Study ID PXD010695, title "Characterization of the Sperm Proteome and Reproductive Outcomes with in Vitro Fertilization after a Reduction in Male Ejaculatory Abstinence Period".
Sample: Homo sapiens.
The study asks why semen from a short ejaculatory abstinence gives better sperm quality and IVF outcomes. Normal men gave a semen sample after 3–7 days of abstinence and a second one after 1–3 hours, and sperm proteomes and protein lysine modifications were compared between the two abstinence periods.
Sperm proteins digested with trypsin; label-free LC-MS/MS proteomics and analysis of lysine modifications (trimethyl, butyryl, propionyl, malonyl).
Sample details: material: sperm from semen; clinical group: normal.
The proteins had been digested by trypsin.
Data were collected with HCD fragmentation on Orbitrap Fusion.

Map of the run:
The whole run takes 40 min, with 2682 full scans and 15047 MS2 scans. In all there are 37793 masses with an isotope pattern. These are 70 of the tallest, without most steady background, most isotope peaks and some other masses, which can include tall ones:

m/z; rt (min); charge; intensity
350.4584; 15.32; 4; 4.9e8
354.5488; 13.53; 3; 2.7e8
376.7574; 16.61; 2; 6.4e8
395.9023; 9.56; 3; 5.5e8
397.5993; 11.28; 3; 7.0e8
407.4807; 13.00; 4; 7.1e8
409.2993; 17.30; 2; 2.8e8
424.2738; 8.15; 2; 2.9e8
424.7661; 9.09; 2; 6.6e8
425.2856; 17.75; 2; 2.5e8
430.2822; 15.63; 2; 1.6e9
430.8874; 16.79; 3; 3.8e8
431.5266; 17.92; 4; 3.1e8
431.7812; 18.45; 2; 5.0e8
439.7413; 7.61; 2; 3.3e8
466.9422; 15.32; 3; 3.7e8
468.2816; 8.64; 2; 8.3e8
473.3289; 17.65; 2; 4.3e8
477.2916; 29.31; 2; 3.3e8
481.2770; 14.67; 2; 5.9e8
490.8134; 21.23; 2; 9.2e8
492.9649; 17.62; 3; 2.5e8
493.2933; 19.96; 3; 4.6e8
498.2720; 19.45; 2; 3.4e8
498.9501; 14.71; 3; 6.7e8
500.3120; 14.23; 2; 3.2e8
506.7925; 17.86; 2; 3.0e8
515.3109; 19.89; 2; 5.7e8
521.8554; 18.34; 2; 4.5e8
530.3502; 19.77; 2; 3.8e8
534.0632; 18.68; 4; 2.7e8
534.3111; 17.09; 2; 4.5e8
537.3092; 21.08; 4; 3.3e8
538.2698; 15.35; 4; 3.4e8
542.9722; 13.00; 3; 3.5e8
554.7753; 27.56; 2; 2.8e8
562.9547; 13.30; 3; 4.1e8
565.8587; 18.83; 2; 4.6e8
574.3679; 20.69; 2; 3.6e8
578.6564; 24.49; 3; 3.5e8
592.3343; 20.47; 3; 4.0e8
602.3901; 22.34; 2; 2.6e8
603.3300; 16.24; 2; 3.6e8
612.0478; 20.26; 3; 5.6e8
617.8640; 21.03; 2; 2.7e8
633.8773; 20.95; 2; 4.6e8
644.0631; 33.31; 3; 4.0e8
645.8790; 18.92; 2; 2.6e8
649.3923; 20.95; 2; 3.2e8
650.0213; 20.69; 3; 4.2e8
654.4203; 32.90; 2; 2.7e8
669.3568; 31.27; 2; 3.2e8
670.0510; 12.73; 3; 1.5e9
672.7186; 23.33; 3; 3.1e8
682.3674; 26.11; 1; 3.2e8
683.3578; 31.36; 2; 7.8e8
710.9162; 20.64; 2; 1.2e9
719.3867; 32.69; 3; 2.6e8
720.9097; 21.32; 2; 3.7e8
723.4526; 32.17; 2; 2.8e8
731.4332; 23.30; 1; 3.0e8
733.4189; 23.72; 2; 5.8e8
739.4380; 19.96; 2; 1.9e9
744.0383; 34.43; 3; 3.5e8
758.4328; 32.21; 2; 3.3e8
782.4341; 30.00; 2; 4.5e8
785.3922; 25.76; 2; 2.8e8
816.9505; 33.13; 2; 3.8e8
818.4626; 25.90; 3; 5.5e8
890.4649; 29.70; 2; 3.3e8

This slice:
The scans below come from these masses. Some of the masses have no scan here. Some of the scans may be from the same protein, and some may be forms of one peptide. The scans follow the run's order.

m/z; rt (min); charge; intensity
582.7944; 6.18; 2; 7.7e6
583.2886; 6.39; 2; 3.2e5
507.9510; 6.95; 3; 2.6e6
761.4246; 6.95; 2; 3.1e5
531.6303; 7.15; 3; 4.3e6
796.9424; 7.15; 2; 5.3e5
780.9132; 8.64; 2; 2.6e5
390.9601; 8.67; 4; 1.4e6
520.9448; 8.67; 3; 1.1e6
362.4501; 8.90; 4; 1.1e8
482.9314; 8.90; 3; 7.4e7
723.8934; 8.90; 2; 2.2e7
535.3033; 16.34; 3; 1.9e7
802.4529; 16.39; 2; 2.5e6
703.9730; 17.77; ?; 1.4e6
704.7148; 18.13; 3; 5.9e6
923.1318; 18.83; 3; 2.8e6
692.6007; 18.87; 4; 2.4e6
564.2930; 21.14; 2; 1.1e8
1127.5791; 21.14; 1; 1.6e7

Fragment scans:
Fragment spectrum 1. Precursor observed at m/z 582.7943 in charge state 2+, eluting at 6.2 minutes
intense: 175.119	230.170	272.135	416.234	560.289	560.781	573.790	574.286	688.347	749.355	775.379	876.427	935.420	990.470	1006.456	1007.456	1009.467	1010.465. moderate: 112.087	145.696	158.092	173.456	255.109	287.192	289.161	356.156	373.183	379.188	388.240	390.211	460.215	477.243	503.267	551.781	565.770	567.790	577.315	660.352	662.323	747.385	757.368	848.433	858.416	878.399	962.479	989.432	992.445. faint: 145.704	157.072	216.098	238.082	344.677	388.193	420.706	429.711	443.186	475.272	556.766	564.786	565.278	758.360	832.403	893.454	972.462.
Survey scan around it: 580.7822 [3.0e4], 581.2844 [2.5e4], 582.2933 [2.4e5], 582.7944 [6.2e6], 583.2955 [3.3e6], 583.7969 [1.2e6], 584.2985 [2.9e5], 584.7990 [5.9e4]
Identified fragments: 175.119 is y1 +R; 289.161 is y2 +N; 390.211 is y3 +T; 477.243 is y4 +S; 662.323 is y6 +GQ; 749.355 is y7 +S; 878.399 is y8 +E; 287.192 is b1 +[TMT6plex]-G; 416.234 is b2 +E; 503.267 is b3 +S; 560.289 is b4 +G; 688.347 is b5 +Q; 775.379 is b6 +S; 876.427 is b7 +T; 990.470 is b8 +N; 158.092 is y1-NH3; 272.135 is y2-NH3; 373.183 is y3-NH3; 460.215 is y4-NH3; 757.368 is b6-H2O; 758.360 is b6-NH3; 858.416 is b7-H2O; 972.462 is b8-H2O; 388.240 is a2; 475.272 is a3; 660.352 is a5; 747.385 is a6; 848.433 is a7; 962.479 is a8; 573.790 is parent-H2O 2+; 574.286 is parent-NH3 2+; 216.098 is int. QS; 112.087 is imm R-NH3; 230.170 is tag ion
Best hit: [TMT6plex]-GESGQSTNR
Assignment confidence: very strong, 99%

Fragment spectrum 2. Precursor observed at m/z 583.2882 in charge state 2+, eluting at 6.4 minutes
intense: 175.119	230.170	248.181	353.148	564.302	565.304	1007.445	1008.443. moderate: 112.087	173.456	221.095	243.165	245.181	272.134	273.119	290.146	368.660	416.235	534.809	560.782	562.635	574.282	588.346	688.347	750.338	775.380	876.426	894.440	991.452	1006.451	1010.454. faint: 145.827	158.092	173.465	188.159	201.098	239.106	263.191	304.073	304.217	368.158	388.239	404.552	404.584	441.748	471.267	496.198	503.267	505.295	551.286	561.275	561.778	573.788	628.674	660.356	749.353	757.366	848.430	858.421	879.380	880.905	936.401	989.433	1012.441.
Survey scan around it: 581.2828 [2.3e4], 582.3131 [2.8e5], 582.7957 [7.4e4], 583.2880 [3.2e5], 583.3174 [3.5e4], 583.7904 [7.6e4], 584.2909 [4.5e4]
Relative to scan 1, the neutral mass is about 0.99 Da heavier. Recurring here: that scan's b2, b3, b5, b6, b7 and y1. Moved by the same mass: scan 1's b8 to 991.452, y2 to 290.146, y7 to 750.338, y8 to 879.380.
Identified fragments: 175.119 is y1 +R; 290.146 is y2 +N[Deamidated]; 750.338 is y7; 879.380 is y8 +E; 416.235 is b2 +[TMT6plex]-GE; 503.267 is b3 +S; 688.347 is b5 +GQ; 775.380 is b6 +S; 876.426 is b7 +T; 991.452 is b8 +N[Deamidated]; 158.092 is y1-NH3; 272.134 is y2-H2O; 273.119 is y2-NH3; 757.366 is b6-H2O; 858.421 is b7-H2O; 388.239 is a2; 660.356 is a5; 848.430 is a7; 574.282 is parent-H2O 2+; 112.087 is imm R-NH3; 230.170 is tag ion
Best hit: [TMT6plex]-GESGQSTN[Deamidated]R
Assignment confidence: very strong, 99%

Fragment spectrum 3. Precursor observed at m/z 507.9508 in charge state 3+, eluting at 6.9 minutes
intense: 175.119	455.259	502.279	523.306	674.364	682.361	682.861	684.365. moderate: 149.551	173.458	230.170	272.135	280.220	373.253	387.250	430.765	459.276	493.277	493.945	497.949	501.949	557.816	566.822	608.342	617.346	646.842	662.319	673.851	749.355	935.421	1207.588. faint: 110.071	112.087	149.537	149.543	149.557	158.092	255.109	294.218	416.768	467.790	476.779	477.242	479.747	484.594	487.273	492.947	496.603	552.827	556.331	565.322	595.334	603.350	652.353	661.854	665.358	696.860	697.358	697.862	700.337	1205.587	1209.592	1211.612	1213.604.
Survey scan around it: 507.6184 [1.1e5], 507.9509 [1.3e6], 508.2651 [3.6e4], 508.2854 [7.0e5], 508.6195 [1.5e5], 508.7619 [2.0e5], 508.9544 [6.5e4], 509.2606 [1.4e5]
Compared with scan 1, this peptide measures about 357.26 Da heavier. Shared peaks include scan 1's y1, y4, y6 and y7.
Identified fragments: 175.119 is y1 +R; 477.242 is y4 +STN; 662.319 is y6 +GQ; 749.355 is y7 +S; 935.421 is y9 +GE; 294.218 is b1 2+ +[TMT6plex]-K[TMT6plex]; 387.250 is b3 2+ +GE; 430.765 is b4 2+ +S; 459.276 is b5 2+ +G; 523.306 is b6 2+ +Q; 566.822 is b7 2+ +S; 617.346 is b8 2+ +T; 674.364 is b9 2+ +N; 158.092 is y1-NH3; 272.135 is y2-NH3; 557.816 is b7-H2O 2+; 608.342 is b8-H2O 2+; 665.358 is b9-H2O 2+; 501.949 is parent-H2O 3+; 502.279 is parent-NH3 3+; 112.087 is imm R-NH3; 230.170 is tag ion
Best hit: [TMT6plex]-K[TMT6plex]GESGQSTNR
Assignment confidence: very strong, 99%

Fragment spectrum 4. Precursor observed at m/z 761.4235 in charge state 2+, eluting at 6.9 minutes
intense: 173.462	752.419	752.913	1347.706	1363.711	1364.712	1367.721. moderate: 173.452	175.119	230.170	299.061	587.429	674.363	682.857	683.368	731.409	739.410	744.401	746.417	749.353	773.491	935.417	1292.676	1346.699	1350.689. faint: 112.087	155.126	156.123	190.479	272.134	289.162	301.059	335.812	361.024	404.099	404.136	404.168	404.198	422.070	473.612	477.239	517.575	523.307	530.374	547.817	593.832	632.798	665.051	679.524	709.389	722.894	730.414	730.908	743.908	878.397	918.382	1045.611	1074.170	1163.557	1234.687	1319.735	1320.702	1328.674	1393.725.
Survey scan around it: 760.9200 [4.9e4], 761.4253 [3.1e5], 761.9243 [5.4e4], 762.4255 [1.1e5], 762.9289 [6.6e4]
Same neutral mass as scan 3, at another charge and at about the same time. Shared peaks include scan 3's b6 2+, b9 2+, y1, y4, y7 and y9.
Identified fragments: 175.119 is y1 +R; 289.162 is y2 +N; 477.239 is y4 +ST; 749.353 is y7 +SGQ; 878.397 is y8 +E; 935.417 is y9 +G; 587.429 is b1 +[TMT6plex]-K[TMT6plex]; 773.491 is b3 +GE; 1045.611 is b6 +SGQ; 523.307 is b6 2+; 674.363 is b9 2+ +STN; 272.134 is y2-NH3; 918.382 is y9-NH3; 752.419 is parent-H2O 2+; 752.913 is parent-NH3 2+; 112.087 is imm R-NH3; 230.170 is tag ion
Best hit: [TMT6plex]-K[TMT6plex]GESGQSTNR
Assignment confidence: very strong, 99%

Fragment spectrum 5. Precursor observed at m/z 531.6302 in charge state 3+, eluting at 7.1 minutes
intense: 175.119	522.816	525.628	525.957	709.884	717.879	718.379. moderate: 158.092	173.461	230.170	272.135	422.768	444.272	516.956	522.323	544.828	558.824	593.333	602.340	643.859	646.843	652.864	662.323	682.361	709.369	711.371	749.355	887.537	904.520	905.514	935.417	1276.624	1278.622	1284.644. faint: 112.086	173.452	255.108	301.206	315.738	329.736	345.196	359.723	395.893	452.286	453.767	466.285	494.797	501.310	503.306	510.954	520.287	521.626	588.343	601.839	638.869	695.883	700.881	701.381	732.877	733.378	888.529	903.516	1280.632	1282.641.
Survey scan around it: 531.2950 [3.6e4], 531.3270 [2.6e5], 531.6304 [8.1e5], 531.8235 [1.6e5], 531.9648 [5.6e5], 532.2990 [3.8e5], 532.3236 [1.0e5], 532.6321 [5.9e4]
Compared with scan 4, the neutral mass is about 71.04 Da heavier. Shared peaks include scan 4's y1, y7 and y9. Moved by the same mass, divided by the ion's charge: that scan's b6 2+ to 558.824 (b7 2+ here), b9 2+ to 709.884 (b10 2+ here).
Identified fragments: 175.119 is y1 +R; 662.323 is y6; 749.355 is y7 +S; 935.417 is y9 +GE; 646.843 is y10 2+ +K[TMT6plex]; 301.206 is b1 +[TMT6plex]-A; 329.736 is b2 2+ +K[TMT6plex]; 422.768 is b4 2+ +GE; 466.285 is b5 2+ +S; 494.797 is b6 2+ +G; 558.824 is b7 2+ +Q; 602.340 is b8 2+ +S; 652.864 is b9 2+ +T; 709.884 is b10 2+ +N; 158.092 is y1-NH3; 272.135 is y2-NH3; 593.333 is b8-H2O 2+; 643.859 is b9-H2O 2+; 700.881 is b10-H2O 2+; 525.628 is parent-H2O 3+; 525.957 is parent-NH3 3+; 112.086 is imm R-NH3; 230.170 is tag ion; 701.381 is b10-H2O 2+ isotope
Best hit: [TMT6plex]-AK[TMT6plex]GESGQSTNR
Assignment confidence: very strong, 99%

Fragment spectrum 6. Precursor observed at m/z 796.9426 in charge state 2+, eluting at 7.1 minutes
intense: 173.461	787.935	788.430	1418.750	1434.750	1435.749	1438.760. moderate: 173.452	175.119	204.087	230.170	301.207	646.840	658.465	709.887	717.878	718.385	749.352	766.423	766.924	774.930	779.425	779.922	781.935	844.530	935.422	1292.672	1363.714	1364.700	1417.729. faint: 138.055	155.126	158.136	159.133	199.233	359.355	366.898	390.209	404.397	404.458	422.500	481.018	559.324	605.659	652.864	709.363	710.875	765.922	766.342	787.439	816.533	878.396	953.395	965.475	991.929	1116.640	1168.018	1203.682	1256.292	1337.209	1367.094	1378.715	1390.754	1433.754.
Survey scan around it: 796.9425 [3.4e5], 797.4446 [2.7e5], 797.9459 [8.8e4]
Same neutral mass as scan 5, in a different charge state and at about the same time. Recurring here: that scan's b1, b9 2+, b10 2+, y1, y7, y9 and y10 2+.
Identified fragments: 175.119 is y1 +R; 390.209 is y3 +TN; 749.352 is y7; 878.396 is y8 +E; 935.422 is y9 +G; 1292.672 is y10 +K[TMT6plex]; 646.840 is y10 2+; 301.207 is b1 +[TMT6plex]-A; 658.465 is b2 +K[TMT6plex]; 844.530 is b4 +GE; 1116.640 is b7 +SGQ; 1203.682 is b8 +S; 652.864 is b9 2+ +T; 1418.750 is b10 +N; 709.887 is b10 2+; 816.533 is a4; 787.935 is parent-H2O 2+; 788.430 is parent-NH3 2+; 230.170 is tag ion
Best hit: [TMT6plex]-AK[TMT6plex]GESGQSTNR
Assignment confidence: very strong, 99%

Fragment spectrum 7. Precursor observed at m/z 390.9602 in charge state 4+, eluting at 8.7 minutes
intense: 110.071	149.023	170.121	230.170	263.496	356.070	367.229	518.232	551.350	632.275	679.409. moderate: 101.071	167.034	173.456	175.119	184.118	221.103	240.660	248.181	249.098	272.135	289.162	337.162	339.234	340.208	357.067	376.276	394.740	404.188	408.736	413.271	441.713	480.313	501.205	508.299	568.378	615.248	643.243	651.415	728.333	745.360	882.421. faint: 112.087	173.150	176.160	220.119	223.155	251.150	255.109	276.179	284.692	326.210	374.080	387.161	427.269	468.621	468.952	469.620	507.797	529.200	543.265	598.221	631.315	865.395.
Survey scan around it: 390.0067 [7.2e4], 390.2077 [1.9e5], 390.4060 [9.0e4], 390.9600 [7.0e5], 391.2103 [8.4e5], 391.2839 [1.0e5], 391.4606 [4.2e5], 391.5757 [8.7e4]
Identified fragments: 289.162 is y2 +RN; 404.188 is y3 +D; 518.232 is y4 +N; 632.275 is y5 +N; 745.360 is y6 +L; 882.421 is y7 +H; 441.713 is y7 2+; 367.229 is b1 +[TMT6plex]-H; 184.118 is b1 2+; 480.313 is b2 +L; 240.660 is b2 2+; 551.350 is b3 +A; 276.179 is b3 2+; 679.409 is b4 +Q; 340.208 is b4 2+; 408.736 is b5 2+ +H; 272.135 is y2-NH3; 387.161 is y3-NH3; 501.205 is y4-NH3; 615.248 is y5-NH3; 728.333 is y6-NH3; 865.395 is y7-NH3; 339.234 is a1; 651.415 is a4; 223.155 is int. HL-CO; 251.150 is int. HL; 337.162 is int. AQH; 101.071 is imm Q; 110.071 is imm H; 112.087 is imm R-NH3; 230.170 is tag ion
Best hit: [TMT6plex]-HLAQHLNNDRN
Assignment confidence: very strong, 99%

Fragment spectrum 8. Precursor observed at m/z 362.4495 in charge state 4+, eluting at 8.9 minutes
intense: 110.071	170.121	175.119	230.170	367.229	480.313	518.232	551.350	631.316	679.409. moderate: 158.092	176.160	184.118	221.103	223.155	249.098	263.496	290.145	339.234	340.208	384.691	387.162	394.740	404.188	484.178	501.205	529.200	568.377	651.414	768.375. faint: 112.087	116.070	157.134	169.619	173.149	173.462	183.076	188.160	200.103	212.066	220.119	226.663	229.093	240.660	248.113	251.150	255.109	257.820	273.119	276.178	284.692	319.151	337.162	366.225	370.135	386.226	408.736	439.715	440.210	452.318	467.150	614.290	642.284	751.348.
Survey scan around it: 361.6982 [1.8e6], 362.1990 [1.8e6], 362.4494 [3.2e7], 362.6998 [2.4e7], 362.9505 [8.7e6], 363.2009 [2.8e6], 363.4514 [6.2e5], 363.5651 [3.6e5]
Against scan 7, this peptide measures about 114.04 Da lighter. The peaks in common include scan 7's b1 2+, b2, b2 2+, b3, b3 2+, b4, b4 2+ and b5 2+. Moved by the same mass: that scan's y2 to 175.119 (y1 here), y3 to 290.145 (y2 here), y4 to 404.188 (y3 here), y5 to 518.232 (y4 here), y6 to 631.316 (y5 here).
Identified fragments: 175.119 is y1 +R; 290.145 is y2 +D; 404.188 is y3 +N; 518.232 is y4 +N; 631.316 is y5 +L; 768.375 is y6 +H; 384.691 is y6 2+; 367.229 is b1 +[TMT6plex]-H; 184.118 is b1 2+; 480.313 is b2 +L; 240.660 is b2 2+; 551.350 is b3 +A; 276.178 is b3 2+; 679.409 is b4 +Q; 340.208 is b4 2+; 408.736 is b5 2+ +H; 158.092 is y1-NH3; 273.119 is y2-NH3; 387.162 is y3-NH3; 501.205 is y4-NH3; 614.290 is y5-NH3; 751.348 is y6-NH3; 439.715 is y7-H2O 2+; 440.210 is y7-NH3 2+; 339.234 is a1; 452.318 is a2; 651.414 is a4; 200.103 is int. AQ; 223.155 is int. HL-CO; 229.093 is int. NN; 251.150 is int. HL; 337.162 is int. AQH; 110.071 is imm H; 112.087 is imm R-NH3; 230.170 is tag ion
Best hit: [TMT6plex]-HLAQHLNNDR
Assignment confidence: very strong, 99%

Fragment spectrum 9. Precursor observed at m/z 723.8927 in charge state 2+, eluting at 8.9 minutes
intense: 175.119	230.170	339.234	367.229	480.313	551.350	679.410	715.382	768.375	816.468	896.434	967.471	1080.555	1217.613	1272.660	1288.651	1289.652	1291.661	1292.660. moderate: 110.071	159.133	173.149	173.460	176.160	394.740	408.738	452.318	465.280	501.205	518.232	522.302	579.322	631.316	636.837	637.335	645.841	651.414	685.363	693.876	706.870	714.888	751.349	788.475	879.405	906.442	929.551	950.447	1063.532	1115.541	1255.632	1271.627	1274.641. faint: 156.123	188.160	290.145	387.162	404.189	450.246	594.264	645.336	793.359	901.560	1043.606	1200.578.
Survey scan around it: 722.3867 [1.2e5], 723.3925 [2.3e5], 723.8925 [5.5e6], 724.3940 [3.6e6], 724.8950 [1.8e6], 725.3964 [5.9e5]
Same neutral mass as scan 8, at another charge and at about the same time. The peaks in common include that scan's b4, b5 2+, y1, y2, y3, y4, y5 and y6.
Identified fragments: 175.119 is y1 +R; 290.145 is y2 +D; 404.189 is y3 +N; 518.232 is y4 +N; 631.316 is y5 +L; 768.375 is y6 +H; 896.434 is y7 +Q; 967.471 is y8 +A; 1080.555 is y9 +L; 367.229 is b1 +[TMT6plex]-H; 480.313 is b2 +L; 551.350 is b3 +A; 679.410 is b4 +Q; 816.468 is b5 +H; 408.738 is b5 2+; 929.551 is b6 +L; 465.280 is b6 2+; 522.302 is b7 2+ +N; 579.322 is b8 2+ +N; 1272.660 is b9 +D; 636.837 is b9 2+; 387.162 is y3-NH3; 501.205 is y4-NH3; 751.349 is y6-NH3; 879.405 is y7-NH3; 950.447 is y8-NH3; 1063.532 is y9-NH3; 1255.632 is b9-NH3; 339.234 is a1; 452.318 is a2; 651.414 is a4; 788.475 is a5; 901.560 is a6; 714.888 is parent-H2O 2+; 715.382 is parent-NH3 2+; 450.246 is int. LAQH; 110.071 is imm H; 230.170 is tag ion; 637.335 is b9 2+ isotope
Best hit: [TMT6plex]-HLAQHLNNDR
Assignment confidence: very strong, 99%

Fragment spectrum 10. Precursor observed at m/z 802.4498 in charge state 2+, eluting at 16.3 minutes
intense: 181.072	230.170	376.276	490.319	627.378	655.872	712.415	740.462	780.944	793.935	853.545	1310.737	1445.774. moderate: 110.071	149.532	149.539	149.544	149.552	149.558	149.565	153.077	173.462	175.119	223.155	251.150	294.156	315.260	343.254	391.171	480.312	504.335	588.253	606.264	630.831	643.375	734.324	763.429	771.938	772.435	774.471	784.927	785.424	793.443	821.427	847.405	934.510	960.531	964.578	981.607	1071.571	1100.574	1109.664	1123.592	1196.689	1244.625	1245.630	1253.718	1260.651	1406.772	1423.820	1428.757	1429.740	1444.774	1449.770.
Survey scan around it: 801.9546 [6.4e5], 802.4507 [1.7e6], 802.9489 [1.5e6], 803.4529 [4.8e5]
Identified fragments: 376.276 is y1 +K[TMT6plex]; 504.335 is y2 +Q; 774.471 is y5 +NGV; 960.531 is y7 +GE; 1123.592 is y8 +Y; 1260.651 is y9 +H; 630.831 is y9 2+; 343.254 is b1 +[TMT6plex]-L; 480.312 is b2 +H; 643.375 is b3 +Y; 315.260 is a1; 793.443 is parent-NH3 2+; 110.071 is imm H; 230.170 is tag ion
Best hit: [TMT6plex]-LHYGENGVQK[TMT6plex] as its M+1 isotope
Assignment confidence: strong, 90%

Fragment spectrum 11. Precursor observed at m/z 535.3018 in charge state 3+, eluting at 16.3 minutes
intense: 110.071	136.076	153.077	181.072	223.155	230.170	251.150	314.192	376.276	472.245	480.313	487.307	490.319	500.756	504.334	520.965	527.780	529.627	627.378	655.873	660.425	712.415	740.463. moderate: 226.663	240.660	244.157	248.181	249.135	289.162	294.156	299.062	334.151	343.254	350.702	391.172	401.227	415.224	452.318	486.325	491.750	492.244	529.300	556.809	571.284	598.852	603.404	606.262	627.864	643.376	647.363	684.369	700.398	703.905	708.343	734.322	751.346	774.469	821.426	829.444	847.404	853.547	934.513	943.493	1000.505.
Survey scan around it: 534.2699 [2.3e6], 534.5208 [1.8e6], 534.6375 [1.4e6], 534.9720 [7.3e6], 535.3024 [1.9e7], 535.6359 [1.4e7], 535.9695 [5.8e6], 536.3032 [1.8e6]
Identified fragments: 376.276 is y1 +K[TMT6plex]; 504.334 is y2 +Q; 603.404 is y3 +V; 660.425 is y4 +G; 774.469 is y5 +N; 343.254 is b1 +[TMT6plex]-L; 480.313 is b2 +H; 240.660 is b2 2+; 643.376 is b3 +Y; 700.398 is b4 +G; 350.702 is b4 2+; 829.444 is b5 +E; 415.224 is b5 2+; 472.245 is b6 2+ +N; 1000.505 is b7 +G; 500.756 is b7 2+; 486.325 is y2-H2O; 487.307 is y2-NH3; 244.157 is y2-NH3 2+; 491.750 is b7-H2O 2+; 492.244 is b7-NH3 2+; 452.318 is a2; 529.300 is parent-NH3 3+; 110.071 is imm H; 136.076 is imm Y; 230.170 is tag ion
Best hit: [TMT6plex]-LHYGENGVQK[TMT6plex] as its M+1 isotope
Assignment confidence: strong, 90%

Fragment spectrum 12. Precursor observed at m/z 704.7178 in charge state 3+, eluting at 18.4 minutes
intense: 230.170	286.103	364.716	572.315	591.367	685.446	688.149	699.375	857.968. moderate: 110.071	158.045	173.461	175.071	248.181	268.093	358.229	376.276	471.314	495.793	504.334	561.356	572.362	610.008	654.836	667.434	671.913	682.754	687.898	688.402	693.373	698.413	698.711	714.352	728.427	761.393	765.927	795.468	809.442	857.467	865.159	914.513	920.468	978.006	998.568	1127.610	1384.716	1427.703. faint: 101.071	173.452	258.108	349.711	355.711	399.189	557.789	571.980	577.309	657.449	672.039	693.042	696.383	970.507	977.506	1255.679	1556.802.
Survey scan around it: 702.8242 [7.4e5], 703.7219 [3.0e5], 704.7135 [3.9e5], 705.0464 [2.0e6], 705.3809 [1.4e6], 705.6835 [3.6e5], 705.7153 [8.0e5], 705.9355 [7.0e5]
Identified fragments: 376.276 is y1 +K[TMT6plex]; 504.334 is y2 +Q; 591.367 is y3 +S; 728.427 is y4 +H; 364.716 is y4 2+; 857.467 is y5 +E; 557.789 is y7 2+ +EQ; 1427.703 is y10 +PSQ[Deamidated]; 714.352 is y10 2+; 358.229 is b1 +[TMT6plex]-Q; 471.314 is b2 +I; 572.362 is b3 +T; 685.446 is b4 +I; 998.568 is b7 +PSQ[Deamidated]; 1127.610 is b8 +E; 1255.679 is b9 +Q; 1384.716 is b10 +E; 761.393 is b11 2+ +H; 355.711 is y4-H2O 2+; 667.434 is b4-H2O; 657.449 is a4; 698.711 is parent-H2O 3+; 101.071 is imm Q; 110.071 is imm H; 230.170 is tag ion
Best hit: [TMT6plex]-QITIPSQ[Deamidated]EQEHSQK[TMT6plex]
Assignment confidence: very strong, 98%

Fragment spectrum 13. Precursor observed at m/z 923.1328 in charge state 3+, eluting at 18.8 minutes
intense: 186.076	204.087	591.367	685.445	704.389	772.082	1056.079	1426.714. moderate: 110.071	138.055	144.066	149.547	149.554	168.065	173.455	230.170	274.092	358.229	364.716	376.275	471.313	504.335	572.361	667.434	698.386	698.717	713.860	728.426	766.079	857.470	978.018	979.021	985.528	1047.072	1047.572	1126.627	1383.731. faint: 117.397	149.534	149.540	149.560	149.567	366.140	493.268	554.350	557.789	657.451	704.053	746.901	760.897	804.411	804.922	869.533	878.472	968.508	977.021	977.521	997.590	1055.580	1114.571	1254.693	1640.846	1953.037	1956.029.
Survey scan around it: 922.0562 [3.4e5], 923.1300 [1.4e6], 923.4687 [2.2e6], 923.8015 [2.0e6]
Identified fragments: 376.275 is y1 +K[TMT6plex]; 504.335 is y2 +Q; 591.367 is y3 +S; 728.426 is y4 +H; 364.716 is y4 2+; 857.470 is y5 +E; 985.528 is y6 +Q; 493.268 is y6 2+; 1114.571 is y7 +E; 557.789 is y7 2+; 1426.714 is y10 +PSQ; 713.860 is y10 2+; 1640.846 is y12 +TI; 358.229 is b1 +[TMT6plex]-Q; 471.313 is b2 +I; 572.361 is b3 +T; 685.445 is b4 +I; 869.533 is b6 +PS; 997.590 is b7 +Q; 1126.627 is b8 +E; 1254.693 is b9 +Q; 1383.731 is b10 +E; 760.897 is b11 2+ +H; 804.411 is b12 2+ +S; 968.508 is y6-NH3; 554.350 is b3-H2O; 667.434 is b4-H2O; 657.451 is a4; 138.055 is oxonium HexNAc fragment; 144.066 is oxonium HexNAc fragment; 168.065 is oxonium HexNAc-2H2O; 186.076 is oxonium HexNAc-H2O; 204.087 is oxonium HexNAc; 274.092 is oxonium NeuAc-H2O; 366.140 is oxonium HexHexNAc; 704.389 is Y0 3+; 772.082 is Y1 3+; 1056.079 is Y0 2+; 110.071 is imm H; 230.170 is tag ion
Best hit: [TMT6plex]-QITIPSQEQEHSQK[TMT6plex] with O-linked sugar of composition HexNAc1Hex1NeuAc1 (+656.228 Da) (unlocalised)
Assignment confidence: strong, 90%

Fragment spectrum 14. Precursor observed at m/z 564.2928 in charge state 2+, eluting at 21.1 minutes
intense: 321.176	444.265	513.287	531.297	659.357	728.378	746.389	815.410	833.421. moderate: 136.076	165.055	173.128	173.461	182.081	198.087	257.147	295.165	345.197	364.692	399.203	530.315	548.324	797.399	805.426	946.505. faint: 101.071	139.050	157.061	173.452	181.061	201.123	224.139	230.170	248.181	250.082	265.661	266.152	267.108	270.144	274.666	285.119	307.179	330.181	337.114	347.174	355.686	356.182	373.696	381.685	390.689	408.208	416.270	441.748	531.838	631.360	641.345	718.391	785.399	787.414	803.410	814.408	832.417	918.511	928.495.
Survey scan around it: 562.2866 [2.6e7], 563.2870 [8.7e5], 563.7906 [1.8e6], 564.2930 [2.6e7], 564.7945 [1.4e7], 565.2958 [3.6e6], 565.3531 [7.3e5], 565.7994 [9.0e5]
Identified fragments: 182.081 is y1 +Y; 295.165 is y2 +I; 345.197 is b1 +[TMT6plex]-D; 444.265 is b2 +V; 531.297 is b3 +S; 659.357 is b4 +Q; 746.389 is b5 +S; 833.421 is b6 +S; 946.505 is b7 +I; 513.287 is b3-H2O; 641.345 is b4-H2O; 728.378 is b5-H2O; 815.410 is b6-H2O; 928.495 is b7-H2O; 416.270 is a2; 631.360 is a4; 718.391 is a5; 805.426 is a6; 918.511 is a7; 173.128 is int. SI-CO; 201.123 is int. SI; 101.071 is imm Q; 136.076 is imm Y; 230.170 is tag ion
Best hit: [TMT6plex]-DVSQSSIY
Assignment confidence: very strong, 99%

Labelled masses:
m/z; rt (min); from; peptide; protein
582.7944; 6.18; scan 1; [TMT6plex]-GESGQSTNR; SEMG1
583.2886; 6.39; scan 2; [TMT6plex]-GESGQSTN[Deamidated]R; SEMG1
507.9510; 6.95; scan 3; [TMT6plex]-K[TMT6plex]GESGQSTNR; SEMG1
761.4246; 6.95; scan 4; [TMT6plex]-K[TMT6plex]GESGQSTNR; SEMG1
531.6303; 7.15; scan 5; [TMT6plex]-AK[TMT6plex]GESGQSTNR; SEMG1
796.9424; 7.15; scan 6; [TMT6plex]-AK[TMT6plex]GESGQSTNR; SEMG1
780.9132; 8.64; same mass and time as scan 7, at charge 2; [TMT6plex]-HLAQHLNNDRN; SEMG1
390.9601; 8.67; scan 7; [TMT6plex]-HLAQHLNNDRN; SEMG1
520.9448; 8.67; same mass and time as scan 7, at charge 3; [TMT6plex]-HLAQHLNNDRN; SEMG1
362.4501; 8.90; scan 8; [TMT6plex]-HLAQHLNNDR; SEMG1
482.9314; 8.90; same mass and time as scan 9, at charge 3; [TMT6plex]-HLAQHLNNDR; SEMG1
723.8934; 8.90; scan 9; [TMT6plex]-HLAQHLNNDR; SEMG1
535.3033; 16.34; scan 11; [TMT6plex]-LHYGENGVQK[TMT6plex] as its M+1 isotope; SEMG1
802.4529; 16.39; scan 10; [TMT6plex]-LHYGENGVQK[TMT6plex] as its M+1 isotope; SEMG1
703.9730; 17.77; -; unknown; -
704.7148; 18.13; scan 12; [TMT6plex]-QITIPSQ[Deamidated]EQEHSQK[TMT6plex]; SEMG1
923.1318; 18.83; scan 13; [TMT6plex]-QITIPSQEQEHSQK[TMT6plex] plus O-linked sugar of composition HexNAc1Hex1NeuAc1 (+656.228 Da), site not determined; SEMG1
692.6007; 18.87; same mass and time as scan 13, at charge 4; [TMT6plex]-QITIPSQEQEHSQK[TMT6plex] + O-linked sugar of composition HexNAc1Hex1NeuAc1 (+656.228 Da) (site open); SEMG1
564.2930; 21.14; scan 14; [TMT6plex]-DVSQSSIY; SEMG1
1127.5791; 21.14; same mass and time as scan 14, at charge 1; [TMT6plex]-DVSQSSIY; SEMG1

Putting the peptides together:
- Scans 1, 2, 3, 4, 5, 6, 7, 8, 9, 10, 11, 12, 13 and 14: 8 peptides of Semenogelin-1 (SEMG1, P04279). These scans cover residues 298-315, 329-342, 403-413 and 448-458 of its 462 residues.